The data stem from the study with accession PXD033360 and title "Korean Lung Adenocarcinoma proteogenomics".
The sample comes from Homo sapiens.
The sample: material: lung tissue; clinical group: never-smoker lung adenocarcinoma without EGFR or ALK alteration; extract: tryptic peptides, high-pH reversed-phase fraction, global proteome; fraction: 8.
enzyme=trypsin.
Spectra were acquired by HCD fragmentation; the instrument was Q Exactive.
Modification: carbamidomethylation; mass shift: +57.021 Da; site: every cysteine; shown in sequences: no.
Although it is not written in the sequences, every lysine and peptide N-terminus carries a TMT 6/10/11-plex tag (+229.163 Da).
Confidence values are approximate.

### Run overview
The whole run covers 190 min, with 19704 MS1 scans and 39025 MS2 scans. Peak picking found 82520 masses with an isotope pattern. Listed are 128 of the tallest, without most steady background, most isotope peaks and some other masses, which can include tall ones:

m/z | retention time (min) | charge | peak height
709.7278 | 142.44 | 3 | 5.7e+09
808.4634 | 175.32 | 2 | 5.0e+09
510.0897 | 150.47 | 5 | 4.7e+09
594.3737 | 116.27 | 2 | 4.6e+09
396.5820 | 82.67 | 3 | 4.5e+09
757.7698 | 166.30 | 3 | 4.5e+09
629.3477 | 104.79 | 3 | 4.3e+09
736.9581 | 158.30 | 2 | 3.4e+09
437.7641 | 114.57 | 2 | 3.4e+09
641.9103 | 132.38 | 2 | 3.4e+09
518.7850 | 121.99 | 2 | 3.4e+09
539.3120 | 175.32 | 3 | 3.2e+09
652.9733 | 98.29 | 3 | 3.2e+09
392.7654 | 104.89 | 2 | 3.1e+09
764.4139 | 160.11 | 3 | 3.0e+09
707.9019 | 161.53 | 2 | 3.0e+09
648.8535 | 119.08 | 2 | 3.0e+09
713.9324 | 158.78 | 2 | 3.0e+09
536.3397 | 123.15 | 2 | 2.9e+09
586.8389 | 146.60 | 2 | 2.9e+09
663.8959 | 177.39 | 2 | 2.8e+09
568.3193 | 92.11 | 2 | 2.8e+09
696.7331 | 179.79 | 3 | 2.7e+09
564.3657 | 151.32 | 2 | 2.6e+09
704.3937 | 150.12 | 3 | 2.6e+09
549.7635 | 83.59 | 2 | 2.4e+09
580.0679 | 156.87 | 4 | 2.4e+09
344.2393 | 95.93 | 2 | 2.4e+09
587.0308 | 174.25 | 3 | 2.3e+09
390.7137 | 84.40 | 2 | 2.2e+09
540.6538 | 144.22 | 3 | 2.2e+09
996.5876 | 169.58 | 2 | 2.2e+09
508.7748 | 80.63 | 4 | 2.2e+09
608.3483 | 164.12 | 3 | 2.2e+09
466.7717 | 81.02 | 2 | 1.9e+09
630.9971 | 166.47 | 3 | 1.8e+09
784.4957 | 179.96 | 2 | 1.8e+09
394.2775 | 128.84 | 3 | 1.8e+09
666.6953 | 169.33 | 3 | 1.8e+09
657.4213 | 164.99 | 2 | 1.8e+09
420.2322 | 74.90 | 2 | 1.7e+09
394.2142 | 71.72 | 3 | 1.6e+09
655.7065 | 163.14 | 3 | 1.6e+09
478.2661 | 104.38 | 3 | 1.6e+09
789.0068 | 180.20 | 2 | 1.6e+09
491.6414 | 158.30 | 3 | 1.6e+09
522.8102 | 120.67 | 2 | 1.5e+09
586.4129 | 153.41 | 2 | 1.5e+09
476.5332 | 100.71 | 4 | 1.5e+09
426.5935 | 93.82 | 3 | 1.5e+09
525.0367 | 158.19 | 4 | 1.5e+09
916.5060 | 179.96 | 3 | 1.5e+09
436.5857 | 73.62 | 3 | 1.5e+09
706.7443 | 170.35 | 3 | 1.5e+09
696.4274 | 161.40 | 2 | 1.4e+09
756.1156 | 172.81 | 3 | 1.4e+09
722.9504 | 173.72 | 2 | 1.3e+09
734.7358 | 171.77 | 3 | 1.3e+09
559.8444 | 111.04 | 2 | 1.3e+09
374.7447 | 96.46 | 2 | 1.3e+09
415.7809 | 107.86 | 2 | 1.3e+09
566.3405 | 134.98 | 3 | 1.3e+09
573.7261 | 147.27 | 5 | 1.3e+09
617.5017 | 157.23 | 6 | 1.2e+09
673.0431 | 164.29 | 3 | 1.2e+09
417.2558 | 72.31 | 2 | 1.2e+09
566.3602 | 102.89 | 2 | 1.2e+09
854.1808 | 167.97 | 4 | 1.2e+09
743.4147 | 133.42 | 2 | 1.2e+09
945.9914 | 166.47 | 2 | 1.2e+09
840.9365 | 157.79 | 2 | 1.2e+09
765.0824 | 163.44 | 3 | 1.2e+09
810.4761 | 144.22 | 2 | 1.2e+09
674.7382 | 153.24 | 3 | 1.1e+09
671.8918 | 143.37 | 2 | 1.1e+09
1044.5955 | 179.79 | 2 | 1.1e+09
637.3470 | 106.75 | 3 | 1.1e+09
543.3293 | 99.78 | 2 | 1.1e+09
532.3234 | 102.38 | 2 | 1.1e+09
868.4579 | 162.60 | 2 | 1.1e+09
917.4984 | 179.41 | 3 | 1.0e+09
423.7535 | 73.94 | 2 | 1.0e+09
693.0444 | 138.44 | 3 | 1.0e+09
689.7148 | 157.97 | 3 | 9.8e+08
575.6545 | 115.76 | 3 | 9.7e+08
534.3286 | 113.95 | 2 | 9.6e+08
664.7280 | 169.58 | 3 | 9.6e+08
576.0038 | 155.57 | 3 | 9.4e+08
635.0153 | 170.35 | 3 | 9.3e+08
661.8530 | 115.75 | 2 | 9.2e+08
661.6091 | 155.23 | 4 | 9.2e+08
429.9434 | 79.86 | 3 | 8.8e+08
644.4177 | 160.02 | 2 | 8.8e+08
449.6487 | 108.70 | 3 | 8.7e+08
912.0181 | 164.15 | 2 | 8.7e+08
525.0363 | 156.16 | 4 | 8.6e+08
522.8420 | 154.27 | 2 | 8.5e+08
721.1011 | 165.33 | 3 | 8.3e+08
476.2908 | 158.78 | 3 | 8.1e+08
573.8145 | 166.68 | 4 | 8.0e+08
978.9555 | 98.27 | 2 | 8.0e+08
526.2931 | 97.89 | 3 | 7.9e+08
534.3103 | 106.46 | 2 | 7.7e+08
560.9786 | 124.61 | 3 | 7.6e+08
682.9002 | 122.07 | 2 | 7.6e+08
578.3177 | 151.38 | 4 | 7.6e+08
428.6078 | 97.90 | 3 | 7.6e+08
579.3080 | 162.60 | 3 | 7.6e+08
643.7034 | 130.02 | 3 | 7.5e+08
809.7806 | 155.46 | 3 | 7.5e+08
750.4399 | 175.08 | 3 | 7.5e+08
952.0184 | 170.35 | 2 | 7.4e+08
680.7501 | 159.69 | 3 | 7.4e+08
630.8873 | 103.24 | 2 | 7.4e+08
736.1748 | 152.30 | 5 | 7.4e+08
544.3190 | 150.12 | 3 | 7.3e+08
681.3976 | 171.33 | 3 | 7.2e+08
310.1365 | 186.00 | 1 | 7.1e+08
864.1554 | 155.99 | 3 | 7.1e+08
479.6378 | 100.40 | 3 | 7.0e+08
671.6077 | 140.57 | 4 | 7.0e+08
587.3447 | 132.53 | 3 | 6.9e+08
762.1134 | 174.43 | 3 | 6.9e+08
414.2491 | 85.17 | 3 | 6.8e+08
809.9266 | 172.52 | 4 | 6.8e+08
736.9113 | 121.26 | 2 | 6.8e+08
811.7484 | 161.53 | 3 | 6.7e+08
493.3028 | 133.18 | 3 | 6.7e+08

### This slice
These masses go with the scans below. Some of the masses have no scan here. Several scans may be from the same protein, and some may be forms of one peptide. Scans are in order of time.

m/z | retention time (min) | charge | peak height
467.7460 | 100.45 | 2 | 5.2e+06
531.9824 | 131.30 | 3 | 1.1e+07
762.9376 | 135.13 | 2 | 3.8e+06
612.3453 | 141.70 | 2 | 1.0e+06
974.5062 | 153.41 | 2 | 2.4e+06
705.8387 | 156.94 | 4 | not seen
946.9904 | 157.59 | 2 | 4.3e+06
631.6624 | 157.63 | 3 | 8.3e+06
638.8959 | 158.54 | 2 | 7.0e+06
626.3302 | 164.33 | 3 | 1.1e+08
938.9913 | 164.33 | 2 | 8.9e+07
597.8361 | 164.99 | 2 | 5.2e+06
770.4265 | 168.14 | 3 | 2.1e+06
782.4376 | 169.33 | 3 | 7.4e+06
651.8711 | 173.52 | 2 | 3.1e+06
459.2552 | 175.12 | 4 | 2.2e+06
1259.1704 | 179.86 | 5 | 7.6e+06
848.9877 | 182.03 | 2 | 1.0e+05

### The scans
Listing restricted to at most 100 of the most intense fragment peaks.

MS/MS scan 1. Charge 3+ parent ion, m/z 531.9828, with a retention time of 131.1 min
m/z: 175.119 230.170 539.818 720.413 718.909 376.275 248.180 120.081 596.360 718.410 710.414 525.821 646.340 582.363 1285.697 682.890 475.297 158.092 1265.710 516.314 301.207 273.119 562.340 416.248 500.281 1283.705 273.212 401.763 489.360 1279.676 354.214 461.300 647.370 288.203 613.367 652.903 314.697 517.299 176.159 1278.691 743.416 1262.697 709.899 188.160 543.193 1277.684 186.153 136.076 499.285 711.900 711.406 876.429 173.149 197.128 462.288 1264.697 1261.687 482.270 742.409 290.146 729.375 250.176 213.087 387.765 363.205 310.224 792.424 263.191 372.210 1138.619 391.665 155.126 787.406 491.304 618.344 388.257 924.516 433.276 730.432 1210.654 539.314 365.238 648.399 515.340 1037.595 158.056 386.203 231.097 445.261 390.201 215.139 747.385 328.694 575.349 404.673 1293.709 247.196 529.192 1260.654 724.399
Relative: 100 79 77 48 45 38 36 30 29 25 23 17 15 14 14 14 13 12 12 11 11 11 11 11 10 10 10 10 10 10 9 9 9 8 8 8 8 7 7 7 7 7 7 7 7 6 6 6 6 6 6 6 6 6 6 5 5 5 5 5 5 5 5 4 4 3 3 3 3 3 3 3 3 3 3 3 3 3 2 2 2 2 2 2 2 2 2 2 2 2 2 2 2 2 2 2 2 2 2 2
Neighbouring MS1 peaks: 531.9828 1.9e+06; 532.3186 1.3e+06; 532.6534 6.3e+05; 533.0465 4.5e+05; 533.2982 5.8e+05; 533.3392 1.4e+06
Potential peptides:
1. ASGKFELLDR, probability 0.99
What each peak is:
175.119 → y1
290.146 → y2
516.314 → y4
792.424 → y6
575.349 → y7^2+
647.370 → y9^2+
301.207 → b1
445.261 → b3
401.763 → b4^2+
475.297 → b5^2+
539.818 → b6^2+
596.360 → b7^2+
652.903 → b8^2+
710.414 → b9^2+
158.092 → y1-17
273.119 → y2-17
386.203 → y3-17
499.285 → y4-17
273.212 → a1
390.201 → int(FEL)
120.081 → imm(F)
230.170 → cleaved tag

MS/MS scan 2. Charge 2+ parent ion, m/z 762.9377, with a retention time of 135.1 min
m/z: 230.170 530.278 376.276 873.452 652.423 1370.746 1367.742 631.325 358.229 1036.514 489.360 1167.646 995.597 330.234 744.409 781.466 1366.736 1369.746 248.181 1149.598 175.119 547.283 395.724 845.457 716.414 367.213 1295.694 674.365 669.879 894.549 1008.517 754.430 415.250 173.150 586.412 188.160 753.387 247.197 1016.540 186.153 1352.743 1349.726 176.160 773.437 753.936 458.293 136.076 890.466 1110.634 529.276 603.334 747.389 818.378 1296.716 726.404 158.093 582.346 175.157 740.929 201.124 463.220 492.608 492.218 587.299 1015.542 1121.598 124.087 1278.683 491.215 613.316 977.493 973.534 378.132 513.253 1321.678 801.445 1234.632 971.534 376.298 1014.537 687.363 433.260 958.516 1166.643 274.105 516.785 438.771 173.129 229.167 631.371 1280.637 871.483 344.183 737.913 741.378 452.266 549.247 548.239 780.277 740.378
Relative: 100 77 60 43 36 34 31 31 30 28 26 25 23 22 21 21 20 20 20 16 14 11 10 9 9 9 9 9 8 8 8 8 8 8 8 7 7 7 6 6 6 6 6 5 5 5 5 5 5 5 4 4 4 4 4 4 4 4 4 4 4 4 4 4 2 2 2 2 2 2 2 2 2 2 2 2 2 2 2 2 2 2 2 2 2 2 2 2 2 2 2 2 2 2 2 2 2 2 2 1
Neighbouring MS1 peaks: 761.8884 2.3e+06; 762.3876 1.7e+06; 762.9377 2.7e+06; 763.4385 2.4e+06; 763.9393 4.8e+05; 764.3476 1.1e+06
Potential peptides:
1. QGDTIEYLK, probability 0.99
What each peak is:
376.276 → y1
489.360 → y2
652.423 → y3
781.466 → y4
894.549 → y5
995.597 → y6
1110.634 → y7
1167.646 → y8
358.229 → b1
415.250 → b2
530.278 → b3
631.325 → b4
744.409 → b5
873.452 → b6
1036.514 → b7
1149.598 → b8
438.771 → y5-18^2+
513.253 → b3-17
613.316 → b4-18
726.404 → b5-18
330.234 → a1
603.334 → a4
716.414 → a5
845.457 → a6
1008.517 → a7
1121.598 → a8
753.936 → precursor-18^2+
754.430 → precursor-17^2+
274.105 → int(GDT)
344.183 → int(TIE)
136.076 → imm(Y)
230.170 → cleaved tag

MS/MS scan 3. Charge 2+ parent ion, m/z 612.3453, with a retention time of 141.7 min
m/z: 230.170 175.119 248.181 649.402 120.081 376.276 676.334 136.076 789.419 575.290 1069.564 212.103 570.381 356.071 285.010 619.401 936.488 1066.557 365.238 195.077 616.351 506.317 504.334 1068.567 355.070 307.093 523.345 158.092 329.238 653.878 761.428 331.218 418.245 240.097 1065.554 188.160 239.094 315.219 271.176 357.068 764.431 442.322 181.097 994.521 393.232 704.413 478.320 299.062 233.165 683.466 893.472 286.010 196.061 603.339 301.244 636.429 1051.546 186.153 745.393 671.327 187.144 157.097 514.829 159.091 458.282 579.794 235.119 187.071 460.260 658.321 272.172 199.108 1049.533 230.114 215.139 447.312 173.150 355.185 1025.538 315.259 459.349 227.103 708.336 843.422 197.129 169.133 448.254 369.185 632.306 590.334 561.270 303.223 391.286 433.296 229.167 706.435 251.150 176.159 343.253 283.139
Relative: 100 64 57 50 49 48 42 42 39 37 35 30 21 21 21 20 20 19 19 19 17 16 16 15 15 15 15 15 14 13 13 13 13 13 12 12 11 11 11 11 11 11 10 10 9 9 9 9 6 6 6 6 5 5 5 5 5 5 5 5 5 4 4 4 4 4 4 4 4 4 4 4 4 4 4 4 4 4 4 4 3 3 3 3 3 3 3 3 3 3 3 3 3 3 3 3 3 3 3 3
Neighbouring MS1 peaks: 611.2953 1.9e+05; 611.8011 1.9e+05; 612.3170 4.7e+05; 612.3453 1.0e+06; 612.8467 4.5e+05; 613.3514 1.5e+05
Potential peptides:
1. TEDTIFLR, probability 0.99
What each peak is:
175.119 → y1
649.402 → y5
764.431 → y6
893.472 → y7
331.218 → b1
460.260 → b2
575.290 → b3
676.334 → b4
789.419 → b5
936.488 → b6
158.092 → y1-17
271.176 → y2-17
418.245 → y3-17
658.321 → b4-18
303.223 → a1
761.428 → a5
603.339 → precursor-18^2+
120.081 → imm(F)
230.170 → cleaved tag

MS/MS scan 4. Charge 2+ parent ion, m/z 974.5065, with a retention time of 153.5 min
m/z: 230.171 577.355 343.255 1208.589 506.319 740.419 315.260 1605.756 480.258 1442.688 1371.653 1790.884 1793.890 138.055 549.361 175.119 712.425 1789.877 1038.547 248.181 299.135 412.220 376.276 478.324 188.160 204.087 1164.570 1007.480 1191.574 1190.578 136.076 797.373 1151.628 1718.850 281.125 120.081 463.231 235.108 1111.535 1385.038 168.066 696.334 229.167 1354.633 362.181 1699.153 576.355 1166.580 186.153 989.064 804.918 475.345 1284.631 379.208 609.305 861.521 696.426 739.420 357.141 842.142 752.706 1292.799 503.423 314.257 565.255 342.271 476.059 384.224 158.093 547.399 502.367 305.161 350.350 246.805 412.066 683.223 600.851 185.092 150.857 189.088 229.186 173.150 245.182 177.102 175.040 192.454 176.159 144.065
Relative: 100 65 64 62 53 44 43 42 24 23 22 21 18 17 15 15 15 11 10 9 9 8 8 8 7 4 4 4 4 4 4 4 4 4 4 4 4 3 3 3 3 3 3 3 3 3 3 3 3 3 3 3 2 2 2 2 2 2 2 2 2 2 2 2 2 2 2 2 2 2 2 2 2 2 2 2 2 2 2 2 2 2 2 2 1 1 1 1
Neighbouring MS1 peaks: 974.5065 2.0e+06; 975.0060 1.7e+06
Potential peptides:
1. IYAYPSNITSETGFR, probability 0.99
What each peak is:
175.119 → y1
379.208 → y3
480.258 → y4
609.305 → y5
696.334 → y6
797.373 → y7
1111.535 → y10
1208.589 → y11
1371.653 → y12
1442.688 → y13
1605.756 → y14
343.255 → b1
506.319 → b2
577.355 → b3
740.419 → b4
1038.547 → b7
1151.628 → b8
158.093 → y1-17
305.161 → y2-17
362.181 → y3-17
463.231 → y4-17
1007.480 → y9-17
1190.578 → y11-18
1191.574 → y11-17
1354.633 → y12-17
315.260 → a1
478.324 → a2
549.361 → a3
712.425 → a4
185.092 → int(PS)
189.088 → int(TS)
235.108 → int(YA)
281.125 → int(PSN-18)
299.135 → int(PSN)
412.220 → int(PSNI)
120.081 → imm(F)
136.076 → imm(Y)
230.171 → cleaved tag

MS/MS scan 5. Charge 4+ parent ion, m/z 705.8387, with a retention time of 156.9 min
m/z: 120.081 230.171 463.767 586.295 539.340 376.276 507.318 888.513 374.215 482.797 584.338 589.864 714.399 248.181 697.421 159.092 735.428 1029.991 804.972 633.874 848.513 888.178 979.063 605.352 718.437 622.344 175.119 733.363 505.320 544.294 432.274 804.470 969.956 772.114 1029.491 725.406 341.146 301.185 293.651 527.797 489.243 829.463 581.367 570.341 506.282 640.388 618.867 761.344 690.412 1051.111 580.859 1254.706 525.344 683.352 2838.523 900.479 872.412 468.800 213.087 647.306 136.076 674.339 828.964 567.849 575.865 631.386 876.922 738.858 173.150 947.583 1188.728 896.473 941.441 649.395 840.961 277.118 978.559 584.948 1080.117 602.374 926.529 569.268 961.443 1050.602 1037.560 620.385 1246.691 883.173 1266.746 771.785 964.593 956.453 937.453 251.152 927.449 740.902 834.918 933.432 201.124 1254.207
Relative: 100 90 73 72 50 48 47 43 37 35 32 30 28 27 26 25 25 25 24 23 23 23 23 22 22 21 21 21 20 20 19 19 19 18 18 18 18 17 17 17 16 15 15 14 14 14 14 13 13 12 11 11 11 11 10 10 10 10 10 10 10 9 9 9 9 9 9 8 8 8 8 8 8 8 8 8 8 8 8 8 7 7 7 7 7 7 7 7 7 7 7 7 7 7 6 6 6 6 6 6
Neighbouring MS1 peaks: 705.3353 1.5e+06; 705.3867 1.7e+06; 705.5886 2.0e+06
Potential peptides:
1. RDVVSCFRDEMAGEGFFPDQAR at M+2, probability 0.90
What each peak is:
175.119 → y1
374.215 → y3
489.243 → y4
586.295 → y5
293.651 → y5^2+
733.363 → y6
937.453 → y8
251.152 → b2^2+
876.922 → b13^2+
584.948 → b13^3+
941.441 → b14^2+
969.956 → b15^2+
569.268 → y5-17
674.339 → b9-17^2+
738.858 → b10-17^2+
961.443 → b15-17^2+
341.146 → int(PDQ)
120.081 → imm(F)
230.171 → cleaved tag

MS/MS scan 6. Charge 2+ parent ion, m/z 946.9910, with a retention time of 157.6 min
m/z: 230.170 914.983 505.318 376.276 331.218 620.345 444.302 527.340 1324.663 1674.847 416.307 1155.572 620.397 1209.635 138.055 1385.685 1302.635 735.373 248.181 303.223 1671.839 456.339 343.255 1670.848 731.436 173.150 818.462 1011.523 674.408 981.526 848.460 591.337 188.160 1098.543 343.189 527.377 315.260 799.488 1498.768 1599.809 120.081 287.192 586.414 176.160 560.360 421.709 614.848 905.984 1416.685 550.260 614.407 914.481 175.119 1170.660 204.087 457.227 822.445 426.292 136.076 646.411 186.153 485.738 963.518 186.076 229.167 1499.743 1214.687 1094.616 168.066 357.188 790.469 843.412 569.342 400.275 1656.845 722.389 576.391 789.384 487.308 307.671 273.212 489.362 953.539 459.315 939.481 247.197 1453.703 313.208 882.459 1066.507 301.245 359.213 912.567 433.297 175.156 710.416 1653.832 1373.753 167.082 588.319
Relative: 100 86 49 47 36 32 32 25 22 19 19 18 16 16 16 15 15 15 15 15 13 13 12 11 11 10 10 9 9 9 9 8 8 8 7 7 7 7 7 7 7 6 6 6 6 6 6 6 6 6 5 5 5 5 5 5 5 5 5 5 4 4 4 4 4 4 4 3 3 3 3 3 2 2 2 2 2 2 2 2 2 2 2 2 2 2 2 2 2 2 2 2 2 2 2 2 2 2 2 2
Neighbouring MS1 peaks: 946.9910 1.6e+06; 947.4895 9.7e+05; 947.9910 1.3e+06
Potential peptides:
1. TLM(ox)FGSYLDDEK, probability 0.99
What each peak is:
376.276 → y1
505.318 → y2
620.345 → y3
735.373 → y4
848.460 → y5
1011.523 → y6
1098.543 → y7
1155.572 → y8
1302.635 → y9
331.218 → b1
444.302 → b2
591.337 → b3
882.459 → b6
487.308 → y2-18
1385.685 → y10-64
1498.768 → y11-64
426.292 → b2-18
527.340 → b3-64
674.408 → b4-64
818.462 → b6-64
981.526 → b7-64
1094.616 → b8-64
1209.635 → b9-64
1324.663 → b10-64
1453.703 → b11-64
303.223 → a1
416.307 → a2
120.081 → imm(F)
136.076 → imm(Y)
230.170 → cleaved tag
Another precursor seems to contribute: LLASANLEEVTM(ox)K (2+), giving b2 456.339, b3 527.377, b4 614.407, b6 799.488, b7 912.567, b9 1170.660

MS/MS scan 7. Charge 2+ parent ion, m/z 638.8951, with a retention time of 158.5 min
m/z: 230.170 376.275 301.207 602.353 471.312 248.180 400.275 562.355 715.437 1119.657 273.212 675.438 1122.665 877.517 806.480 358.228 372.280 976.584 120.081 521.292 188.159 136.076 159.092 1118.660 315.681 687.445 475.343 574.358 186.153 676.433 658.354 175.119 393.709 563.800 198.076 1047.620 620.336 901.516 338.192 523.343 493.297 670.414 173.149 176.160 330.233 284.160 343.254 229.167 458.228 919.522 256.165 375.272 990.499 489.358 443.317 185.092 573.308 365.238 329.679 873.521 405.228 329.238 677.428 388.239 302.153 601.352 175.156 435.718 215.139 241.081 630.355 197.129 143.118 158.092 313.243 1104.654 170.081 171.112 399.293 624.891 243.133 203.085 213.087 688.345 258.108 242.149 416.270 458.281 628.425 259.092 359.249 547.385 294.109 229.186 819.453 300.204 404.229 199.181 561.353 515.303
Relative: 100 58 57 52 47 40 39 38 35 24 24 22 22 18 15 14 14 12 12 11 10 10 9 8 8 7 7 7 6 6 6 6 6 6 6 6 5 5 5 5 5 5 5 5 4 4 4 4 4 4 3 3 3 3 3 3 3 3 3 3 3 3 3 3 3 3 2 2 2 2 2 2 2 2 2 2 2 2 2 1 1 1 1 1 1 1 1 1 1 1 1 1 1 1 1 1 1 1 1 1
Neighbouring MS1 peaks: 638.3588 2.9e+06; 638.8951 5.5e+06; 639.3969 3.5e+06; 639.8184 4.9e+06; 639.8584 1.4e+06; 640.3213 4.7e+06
Potential peptides:
1. AVAMLWK, probability 0.99
What each peak is:
376.275 → y1
562.355 → y2
675.438 → y3
806.480 → y4
877.517 → y5
976.584 → y6
301.207 → b1
400.275 → b2
471.312 → b3
602.353 → b4
715.437 → b5
901.516 → b6
359.249 → y1-17
273.212 → a1
372.280 → a2
443.317 → a3
574.358 → a4
687.445 → a5
873.521 → a6
143.118 → int(VA-28)
171.112 → int(VA)
203.085 → int(AM)
302.153 → int(VAM)
159.092 → imm(W)
230.170 → cleaved tag

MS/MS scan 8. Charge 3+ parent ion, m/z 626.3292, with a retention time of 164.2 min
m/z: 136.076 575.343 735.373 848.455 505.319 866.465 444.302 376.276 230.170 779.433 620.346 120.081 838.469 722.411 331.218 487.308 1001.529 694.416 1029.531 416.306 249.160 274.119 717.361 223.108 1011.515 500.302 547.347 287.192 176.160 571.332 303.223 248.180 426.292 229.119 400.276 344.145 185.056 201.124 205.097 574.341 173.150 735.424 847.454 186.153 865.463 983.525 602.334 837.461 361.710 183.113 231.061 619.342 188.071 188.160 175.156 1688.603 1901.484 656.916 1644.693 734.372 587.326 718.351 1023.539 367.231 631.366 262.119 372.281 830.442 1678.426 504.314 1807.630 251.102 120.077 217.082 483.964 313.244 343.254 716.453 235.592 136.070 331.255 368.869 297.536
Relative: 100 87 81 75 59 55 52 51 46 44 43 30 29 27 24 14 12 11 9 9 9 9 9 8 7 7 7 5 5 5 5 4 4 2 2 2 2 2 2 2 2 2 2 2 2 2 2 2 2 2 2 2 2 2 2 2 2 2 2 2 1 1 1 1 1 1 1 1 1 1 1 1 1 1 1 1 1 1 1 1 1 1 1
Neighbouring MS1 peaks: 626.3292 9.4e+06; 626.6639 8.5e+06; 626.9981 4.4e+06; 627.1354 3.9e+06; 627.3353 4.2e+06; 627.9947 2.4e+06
Compared with scan 6, the neutral mass is about 16.00 Da lighter. Shared peaks include that scan's b1, b2, y1, y2, y3, y4, y5 and y6. Moved by the same mass: that scan's b3 to 575.343, b6 to 866.465.
Potential peptides:
1. TLMFGSYLDDEK, probability 0.99
What each peak is:
376.276 → y1
505.319 → y2
620.346 → y3
735.373 → y4
848.455 → y5
1011.515 → y6
331.218 → b1
444.302 → b2
575.343 → b3
722.411 → b4
779.433 → b5
866.465 → b6
1029.531 → b7
487.308 → y2-18
602.334 → y3-18
717.361 → y4-18
718.351 → y4-17
830.442 → y5-18
426.292 → b2-18
303.223 → a1
416.306 → a2
547.347 → a3
694.416 → a4
838.469 → a6
1001.529 → a7
201.124 → int(LD-28)
205.097 → int(FG)
223.108 → int(SY-28)
229.119 → int(LD)
231.061 → int(DD)
251.102 → int(SY)
344.145 → int(LDD)
120.081 → imm(F)
136.076 → imm(Y)
230.170 → cleaved tag

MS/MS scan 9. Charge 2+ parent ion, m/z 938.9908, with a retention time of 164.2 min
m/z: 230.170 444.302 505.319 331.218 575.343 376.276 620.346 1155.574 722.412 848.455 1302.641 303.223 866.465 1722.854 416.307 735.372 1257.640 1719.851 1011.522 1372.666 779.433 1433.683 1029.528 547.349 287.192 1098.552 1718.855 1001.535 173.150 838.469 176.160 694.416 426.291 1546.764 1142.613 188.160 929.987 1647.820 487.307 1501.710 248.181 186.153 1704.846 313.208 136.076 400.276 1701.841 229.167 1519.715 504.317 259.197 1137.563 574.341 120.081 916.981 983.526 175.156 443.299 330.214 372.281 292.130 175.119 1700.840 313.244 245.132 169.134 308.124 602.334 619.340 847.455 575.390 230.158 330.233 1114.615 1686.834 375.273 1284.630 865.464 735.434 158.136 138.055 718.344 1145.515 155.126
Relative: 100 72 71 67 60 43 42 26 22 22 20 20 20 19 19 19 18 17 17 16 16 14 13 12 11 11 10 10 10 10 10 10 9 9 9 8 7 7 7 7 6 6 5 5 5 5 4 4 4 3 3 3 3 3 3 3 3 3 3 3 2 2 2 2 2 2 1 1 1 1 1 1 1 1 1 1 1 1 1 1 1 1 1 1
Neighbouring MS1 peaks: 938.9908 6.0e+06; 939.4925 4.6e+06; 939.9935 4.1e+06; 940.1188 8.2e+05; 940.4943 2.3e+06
Same neutral mass as scan 8, in a different charge state and at about the same time. Shared peaks include that scan's b6, b7, y1, y2, y3, y4, y5 and y6.
Potential peptides:
1. TLMFGSYLDDEK, probability 0.99
What each peak is:
376.276 → y1
505.319 → y2
620.346 → y3
735.372 → y4
848.455 → y5
1011.522 → y6
1098.552 → y7
1155.574 → y8
1302.641 → y9
1433.683 → y10
1546.764 → y11
331.218 → b1
444.302 → b2
575.343 → b3
722.412 → b4
779.433 → b5
866.465 → b6
1029.528 → b7
1142.613 → b8
1257.640 → b9
1372.666 → b10
1501.710 → b11
487.307 → y2-18
602.334 → y3-18
718.344 → y4-17
1137.563 → y8-18
1284.630 → y9-18
426.291 → b2-18
303.223 → a1
416.307 → a2
547.349 → a3
694.416 → a4
838.469 → a6
1001.535 → a7
1114.615 → a8
929.987 → precursor-18^2+
245.132 → int(LM)
292.130 → int(FGS)
308.124 → int(GSY)
120.081 → imm(F)
136.076 → imm(Y)
230.170 → cleaved tag

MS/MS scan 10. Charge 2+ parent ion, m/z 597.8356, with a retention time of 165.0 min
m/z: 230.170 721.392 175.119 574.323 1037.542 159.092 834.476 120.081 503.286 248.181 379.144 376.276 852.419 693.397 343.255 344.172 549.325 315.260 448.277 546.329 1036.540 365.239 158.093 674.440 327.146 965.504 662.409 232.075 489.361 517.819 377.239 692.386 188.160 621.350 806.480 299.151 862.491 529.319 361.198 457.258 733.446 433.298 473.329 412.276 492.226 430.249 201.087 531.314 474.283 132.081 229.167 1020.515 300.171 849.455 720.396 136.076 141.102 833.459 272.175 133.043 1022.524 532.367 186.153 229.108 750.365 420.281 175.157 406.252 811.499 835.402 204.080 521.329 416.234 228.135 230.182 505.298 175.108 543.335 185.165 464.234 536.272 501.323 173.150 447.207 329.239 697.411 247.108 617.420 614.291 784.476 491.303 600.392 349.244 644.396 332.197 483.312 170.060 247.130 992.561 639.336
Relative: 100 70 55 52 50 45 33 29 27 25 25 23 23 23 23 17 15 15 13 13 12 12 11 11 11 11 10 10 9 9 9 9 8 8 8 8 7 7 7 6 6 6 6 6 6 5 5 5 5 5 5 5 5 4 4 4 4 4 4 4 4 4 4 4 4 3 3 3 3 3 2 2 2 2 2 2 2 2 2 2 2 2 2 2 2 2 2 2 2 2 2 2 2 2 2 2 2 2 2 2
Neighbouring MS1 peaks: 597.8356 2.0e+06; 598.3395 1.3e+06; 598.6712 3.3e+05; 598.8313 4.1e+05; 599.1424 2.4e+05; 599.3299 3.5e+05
Potential peptides:
1. ICAFLWR, probability 0.99
What each peak is:
175.119 → y1
361.198 → y2
474.283 → y3
621.350 → y4
692.386 → y5
852.419 → y6
343.255 → b1
503.286 → b2
574.323 → b3
721.392 → b4
834.476 → b5
158.093 → y1-17
344.172 → y2-17
457.258 → y3-17
315.260 → a1
546.329 → a3
693.397 → a4
806.480 → a5
204.080 → int(CA-28)
232.075 → int(CA)
272.175 → int(LW-28)
300.171 → int(LW)
332.197 → int(AFL)
379.144 → int(CAF)
492.226 → int(CAFL)
120.081 → imm(F)
133.043 → imm(C(cam))
159.092 → imm(W)
230.170 → cleaved tag

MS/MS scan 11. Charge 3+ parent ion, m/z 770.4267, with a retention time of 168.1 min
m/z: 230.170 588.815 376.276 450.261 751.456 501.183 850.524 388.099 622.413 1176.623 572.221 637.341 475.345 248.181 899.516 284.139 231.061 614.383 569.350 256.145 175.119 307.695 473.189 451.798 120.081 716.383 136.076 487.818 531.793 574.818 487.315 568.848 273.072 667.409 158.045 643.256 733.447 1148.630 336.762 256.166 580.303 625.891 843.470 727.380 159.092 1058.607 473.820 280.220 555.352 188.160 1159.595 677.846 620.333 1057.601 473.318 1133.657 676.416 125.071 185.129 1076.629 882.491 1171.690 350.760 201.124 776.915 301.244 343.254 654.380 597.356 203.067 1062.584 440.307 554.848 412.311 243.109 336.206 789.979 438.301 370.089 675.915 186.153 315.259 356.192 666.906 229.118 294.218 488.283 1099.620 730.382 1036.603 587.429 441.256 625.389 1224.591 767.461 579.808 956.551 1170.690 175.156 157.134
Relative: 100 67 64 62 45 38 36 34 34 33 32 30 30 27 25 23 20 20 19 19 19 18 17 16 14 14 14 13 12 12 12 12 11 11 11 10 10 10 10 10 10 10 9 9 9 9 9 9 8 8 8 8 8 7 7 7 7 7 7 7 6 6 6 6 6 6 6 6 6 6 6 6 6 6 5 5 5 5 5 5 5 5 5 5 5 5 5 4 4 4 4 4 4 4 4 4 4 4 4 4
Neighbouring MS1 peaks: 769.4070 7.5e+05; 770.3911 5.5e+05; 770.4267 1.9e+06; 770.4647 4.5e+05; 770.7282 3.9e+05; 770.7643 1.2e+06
Potential peptides:
1. RLDGIDYNPWVEFVK, probability 0.99
What each peak is:
376.276 → y1
475.345 → y2
622.413 → y3
751.456 → y4
850.524 → y5
1036.603 → y6
1133.657 → y7
614.383 → b3
307.695 → b3^2+
336.206 → b4^2+
899.516 → b6
450.261 → b6^2+
1062.584 → b7
531.793 → b7^2+
1176.623 → b8
588.815 → b8^2+
637.341 → b9^2+
730.382 → b10^2+
733.447 → y4-18
597.356 → b3-17
654.380 → b4-17
767.461 → b5-17
882.491 → b6-17
441.256 → b6-18^2+
1159.595 → b8-17
579.808 → b8-18^2+
580.303 → b8-17^2+
1148.630 → a8
201.124 → int(LD-28)
229.118 → int(LD)
256.145 → int(PW-28)
284.139 → int(PW)
120.081 → imm(F)
136.076 → imm(Y)
159.092 → imm(W)
230.170 → cleaved tag

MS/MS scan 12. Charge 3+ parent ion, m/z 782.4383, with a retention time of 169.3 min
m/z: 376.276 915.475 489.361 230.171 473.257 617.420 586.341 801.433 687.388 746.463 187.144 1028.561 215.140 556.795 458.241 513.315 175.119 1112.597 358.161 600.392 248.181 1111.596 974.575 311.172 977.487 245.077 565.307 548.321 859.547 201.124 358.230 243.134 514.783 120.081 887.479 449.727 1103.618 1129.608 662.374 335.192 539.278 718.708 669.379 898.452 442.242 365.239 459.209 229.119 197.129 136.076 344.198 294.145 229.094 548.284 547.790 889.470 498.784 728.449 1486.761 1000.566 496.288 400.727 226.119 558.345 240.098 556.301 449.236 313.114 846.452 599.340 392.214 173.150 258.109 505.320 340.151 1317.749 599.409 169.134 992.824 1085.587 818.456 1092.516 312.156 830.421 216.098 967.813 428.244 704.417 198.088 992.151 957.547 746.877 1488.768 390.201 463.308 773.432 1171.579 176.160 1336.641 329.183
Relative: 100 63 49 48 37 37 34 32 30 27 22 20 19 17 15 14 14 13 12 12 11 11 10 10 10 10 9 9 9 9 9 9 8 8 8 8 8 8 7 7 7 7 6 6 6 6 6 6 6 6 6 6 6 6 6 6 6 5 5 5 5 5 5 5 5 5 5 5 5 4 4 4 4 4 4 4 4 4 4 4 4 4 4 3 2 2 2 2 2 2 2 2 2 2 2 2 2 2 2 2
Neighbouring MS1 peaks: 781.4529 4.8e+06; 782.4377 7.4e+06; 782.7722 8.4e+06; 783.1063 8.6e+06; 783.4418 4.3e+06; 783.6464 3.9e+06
Potential peptides:
1. QDLTNNITLEDLEQLK, probability 0.99
What each peak is:
376.276 → y1
489.361 → y2
617.420 → y3
746.463 → y4
859.547 → y5
974.575 → y6
1103.618 → y7
1317.749 → y9
358.230 → b1
473.257 → b2
586.341 → b3
687.388 → b4
801.433 → b5
915.475 → b6
1028.561 → b7
1129.608 → b8
1486.761 → b11
599.409 → y3-18
600.392 → y3-17
728.449 → y4-18
957.547 → y6-17
669.379 → b4-18
898.452 → b6-17
1111.596 → b8-18
558.345 → a3
773.432 → a5
887.479 → a6
1000.566 → a7
187.144 → int(LT-28)
197.129 → int(LT-18)
198.088 → int(TN-18)
201.124 → int(DL-28)
215.140 → int(LT)
216.098 → int(TN)
229.094 → int(NN)
229.119 → int(DL)
240.098 → int(EQ-18)
243.134 → int(LE)
245.077 → int(ED)
258.109 → int(EQ)
311.172 → int(LTN-18)
329.183 → int(LTN)
340.151 → int(LED-18)
358.161 → int(LED)
459.209 → int(TLED)
230.171 → cleaved tag
1112.597 → b8-18 13C

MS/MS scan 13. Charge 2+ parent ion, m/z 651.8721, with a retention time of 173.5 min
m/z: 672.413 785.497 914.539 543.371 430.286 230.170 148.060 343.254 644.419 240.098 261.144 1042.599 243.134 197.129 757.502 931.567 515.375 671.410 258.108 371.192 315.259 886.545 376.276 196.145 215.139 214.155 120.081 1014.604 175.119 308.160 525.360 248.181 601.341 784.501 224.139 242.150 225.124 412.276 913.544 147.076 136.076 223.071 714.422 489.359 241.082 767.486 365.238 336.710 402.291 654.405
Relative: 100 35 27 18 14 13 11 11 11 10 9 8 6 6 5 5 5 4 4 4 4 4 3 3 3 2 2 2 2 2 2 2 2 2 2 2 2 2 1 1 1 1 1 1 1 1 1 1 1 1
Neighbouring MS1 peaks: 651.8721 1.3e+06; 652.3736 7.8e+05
Potential peptides:
1. LSLEIEQLE, probability 0.99
What each peak is:
148.060 → y1
261.144 → y2
343.254 → b1
430.286 → b2
543.371 → b3
672.413 → b4
785.497 → b5
914.539 → b6
1042.599 → b7
243.134 → y2-18
371.192 → y3-18
412.276 → b2-18
525.360 → b3-18
654.405 → b4-18
767.486 → b5-18
315.259 → a1
402.291 → a2
515.375 → a3
644.419 → a4
757.502 → a5
886.545 → a6
1014.604 → a7
214.155 → int(QL-28)
240.098 → int(EQ-18)
242.150 → int(QL)
258.108 → int(EQ)
230.170 → cleaved tag

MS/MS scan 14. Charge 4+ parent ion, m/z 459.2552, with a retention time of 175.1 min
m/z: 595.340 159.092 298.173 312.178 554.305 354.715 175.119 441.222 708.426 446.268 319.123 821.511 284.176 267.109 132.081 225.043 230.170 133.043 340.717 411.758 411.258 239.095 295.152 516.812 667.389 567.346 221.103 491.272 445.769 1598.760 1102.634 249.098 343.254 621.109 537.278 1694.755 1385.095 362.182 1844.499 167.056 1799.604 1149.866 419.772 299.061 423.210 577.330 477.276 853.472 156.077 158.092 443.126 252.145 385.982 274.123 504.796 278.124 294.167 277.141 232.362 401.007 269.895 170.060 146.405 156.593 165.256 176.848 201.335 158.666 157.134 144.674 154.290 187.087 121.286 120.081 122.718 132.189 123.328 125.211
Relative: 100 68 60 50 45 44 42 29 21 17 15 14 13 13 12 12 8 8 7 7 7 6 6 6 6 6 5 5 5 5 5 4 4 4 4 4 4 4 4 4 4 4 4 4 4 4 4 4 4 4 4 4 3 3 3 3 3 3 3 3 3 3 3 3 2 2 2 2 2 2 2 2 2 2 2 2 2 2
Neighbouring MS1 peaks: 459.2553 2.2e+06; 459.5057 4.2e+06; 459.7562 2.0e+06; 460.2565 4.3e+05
Potential peptides:
1. LDHLLCWLLEHR, probability 0.99
What each peak is:
175.119 → y1
312.178 → y2
156.593 → y2^2+
441.222 → y3
554.305 → y4
667.389 → y5
853.472 → y6
343.254 → b1
595.340 → b3
298.173 → b3^2+
708.426 → b4
354.715 → b4^2+
821.511 → b5
411.258 → b5^2+
491.272 → b6^2+
158.092 → y1-17
294.167 → y2-18
295.152 → y2-17
423.210 → y3-18
537.278 → y4-17
577.330 → b3-18
567.346 → a3
249.098 → int(EH-18)
267.109 → int(EH)
274.123 → int(LC)
133.043 → imm(C(cam))
159.092 → imm(W)
230.170 → cleaved tag
411.758 → b5^2+ 13C

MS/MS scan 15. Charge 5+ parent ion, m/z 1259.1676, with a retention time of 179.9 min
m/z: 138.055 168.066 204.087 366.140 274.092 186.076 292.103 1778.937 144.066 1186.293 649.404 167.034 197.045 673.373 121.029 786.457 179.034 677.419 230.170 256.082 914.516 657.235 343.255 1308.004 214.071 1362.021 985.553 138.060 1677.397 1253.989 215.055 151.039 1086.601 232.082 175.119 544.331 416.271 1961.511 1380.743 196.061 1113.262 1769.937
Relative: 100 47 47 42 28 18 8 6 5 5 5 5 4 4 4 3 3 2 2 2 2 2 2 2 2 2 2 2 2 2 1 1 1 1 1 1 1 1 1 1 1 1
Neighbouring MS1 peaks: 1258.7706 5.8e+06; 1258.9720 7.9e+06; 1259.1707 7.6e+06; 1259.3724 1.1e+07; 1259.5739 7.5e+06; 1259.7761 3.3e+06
Potential peptides:
1. SVQEIQATFFYFTPNKTEDTIFLR with an N-glycan of about 2936 Da, composition not settled, taking the precursor as the M+2 isotope peak, probability 0.90
What each peak is:
175.119 → y1
649.404 → y5
416.271 → b2
544.331 → b3
673.373 → b4
786.457 → b5
914.516 → b6
985.553 → b7
1086.601 → b8
1380.743 → b10
138.055 → HexNAc fragment oxonium
144.066 → HexNAc fragment oxonium
168.066 → HexNAc-2H2O oxonium
186.076 → HexNAc-H2O oxonium
204.087 → HexNAc oxonium
274.092 → NeuAc-H2O oxonium
292.103 → NeuAc oxonium
366.140 → HexHexNAc oxonium
657.235 → HexHexNAcNeuAc oxonium
1186.293 → Y1^3+
1253.989 → Y2^3+
1308.004 → Y3^3+
1362.021 → Y4^3+
1677.397 → Y0^2+
1778.937 → Y1^2+
1961.511 → Y3^2+
230.170 → cleaved tag

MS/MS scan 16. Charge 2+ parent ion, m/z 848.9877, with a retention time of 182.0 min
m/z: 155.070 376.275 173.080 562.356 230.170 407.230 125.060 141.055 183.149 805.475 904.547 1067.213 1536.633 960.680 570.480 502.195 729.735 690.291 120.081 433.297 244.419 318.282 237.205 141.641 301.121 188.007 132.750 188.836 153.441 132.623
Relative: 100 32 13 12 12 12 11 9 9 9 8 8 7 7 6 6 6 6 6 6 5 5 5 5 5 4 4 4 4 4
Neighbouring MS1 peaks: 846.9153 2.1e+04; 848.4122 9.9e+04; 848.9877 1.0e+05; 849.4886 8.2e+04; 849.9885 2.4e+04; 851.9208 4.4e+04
Potential peptides: not identified

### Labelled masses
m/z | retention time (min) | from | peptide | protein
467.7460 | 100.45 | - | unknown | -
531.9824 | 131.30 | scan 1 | ASGKFELLDR | SMARCA4 (or a close relative)
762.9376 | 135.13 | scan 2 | QGDTIEYLK | TMEM192
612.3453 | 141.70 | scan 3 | TEDTIFLR | ORM2 (or a close relative)
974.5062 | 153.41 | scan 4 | IYAYPSNITSETGFR | TMEM192
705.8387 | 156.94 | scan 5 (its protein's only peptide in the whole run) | RDVVSCFRDEMAGEGFFPDQAR at M+2 | TOR4A (rests on one peptide)
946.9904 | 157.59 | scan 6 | TLM(ox)FGSYLDDEK | ORM2
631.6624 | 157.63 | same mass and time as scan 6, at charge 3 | TLM(ox)FGSYLDDEK | ORM2
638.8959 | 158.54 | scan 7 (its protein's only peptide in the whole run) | AVAMLWK | SDHD (rests on one peptide)
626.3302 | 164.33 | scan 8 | TLMFGSYLDDEK | ORM2
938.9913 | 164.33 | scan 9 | TLMFGSYLDDEK | ORM2
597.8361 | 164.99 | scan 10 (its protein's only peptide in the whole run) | ICAFLWR | AFAP1L2 (rests on one peptide)
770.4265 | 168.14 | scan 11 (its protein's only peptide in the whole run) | RLDGIDYNPWVEFVK | KYAT1 (rests on one peptide)
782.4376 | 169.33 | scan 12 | QDLTNNITLEDLEQLK | PEA15
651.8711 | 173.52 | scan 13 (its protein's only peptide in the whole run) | LSLEIEQLE | C4BPA (rests on one peptide)
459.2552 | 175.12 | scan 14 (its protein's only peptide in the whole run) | LDHLLCWLLEHR | DXO (rests on one peptide)
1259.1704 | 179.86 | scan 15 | SVQEIQATFFYFTPNKTEDTIFLR with an N-glycan of about 2936 Da, composition not settled, taking the precursor as the M+2 isotope peak | ORM2 (or a close relative)
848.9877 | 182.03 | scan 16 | unknown | -

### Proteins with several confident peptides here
- Scans 2 and 4: 2 peptides of Transmembrane protein 192 (TMEM192, Q8IY95). These scans cover residues 212-226 and 238-246 of its 271 residues.
- Scans 3, 6, 8, 9 and 15: 3 peptides of Alpha-1-acid glycoprotein 2 (ORM2, P19652). These scans cover residues 58-81 and 127-138 of its 201 residues. 2 of the peptides could also come from a close relative.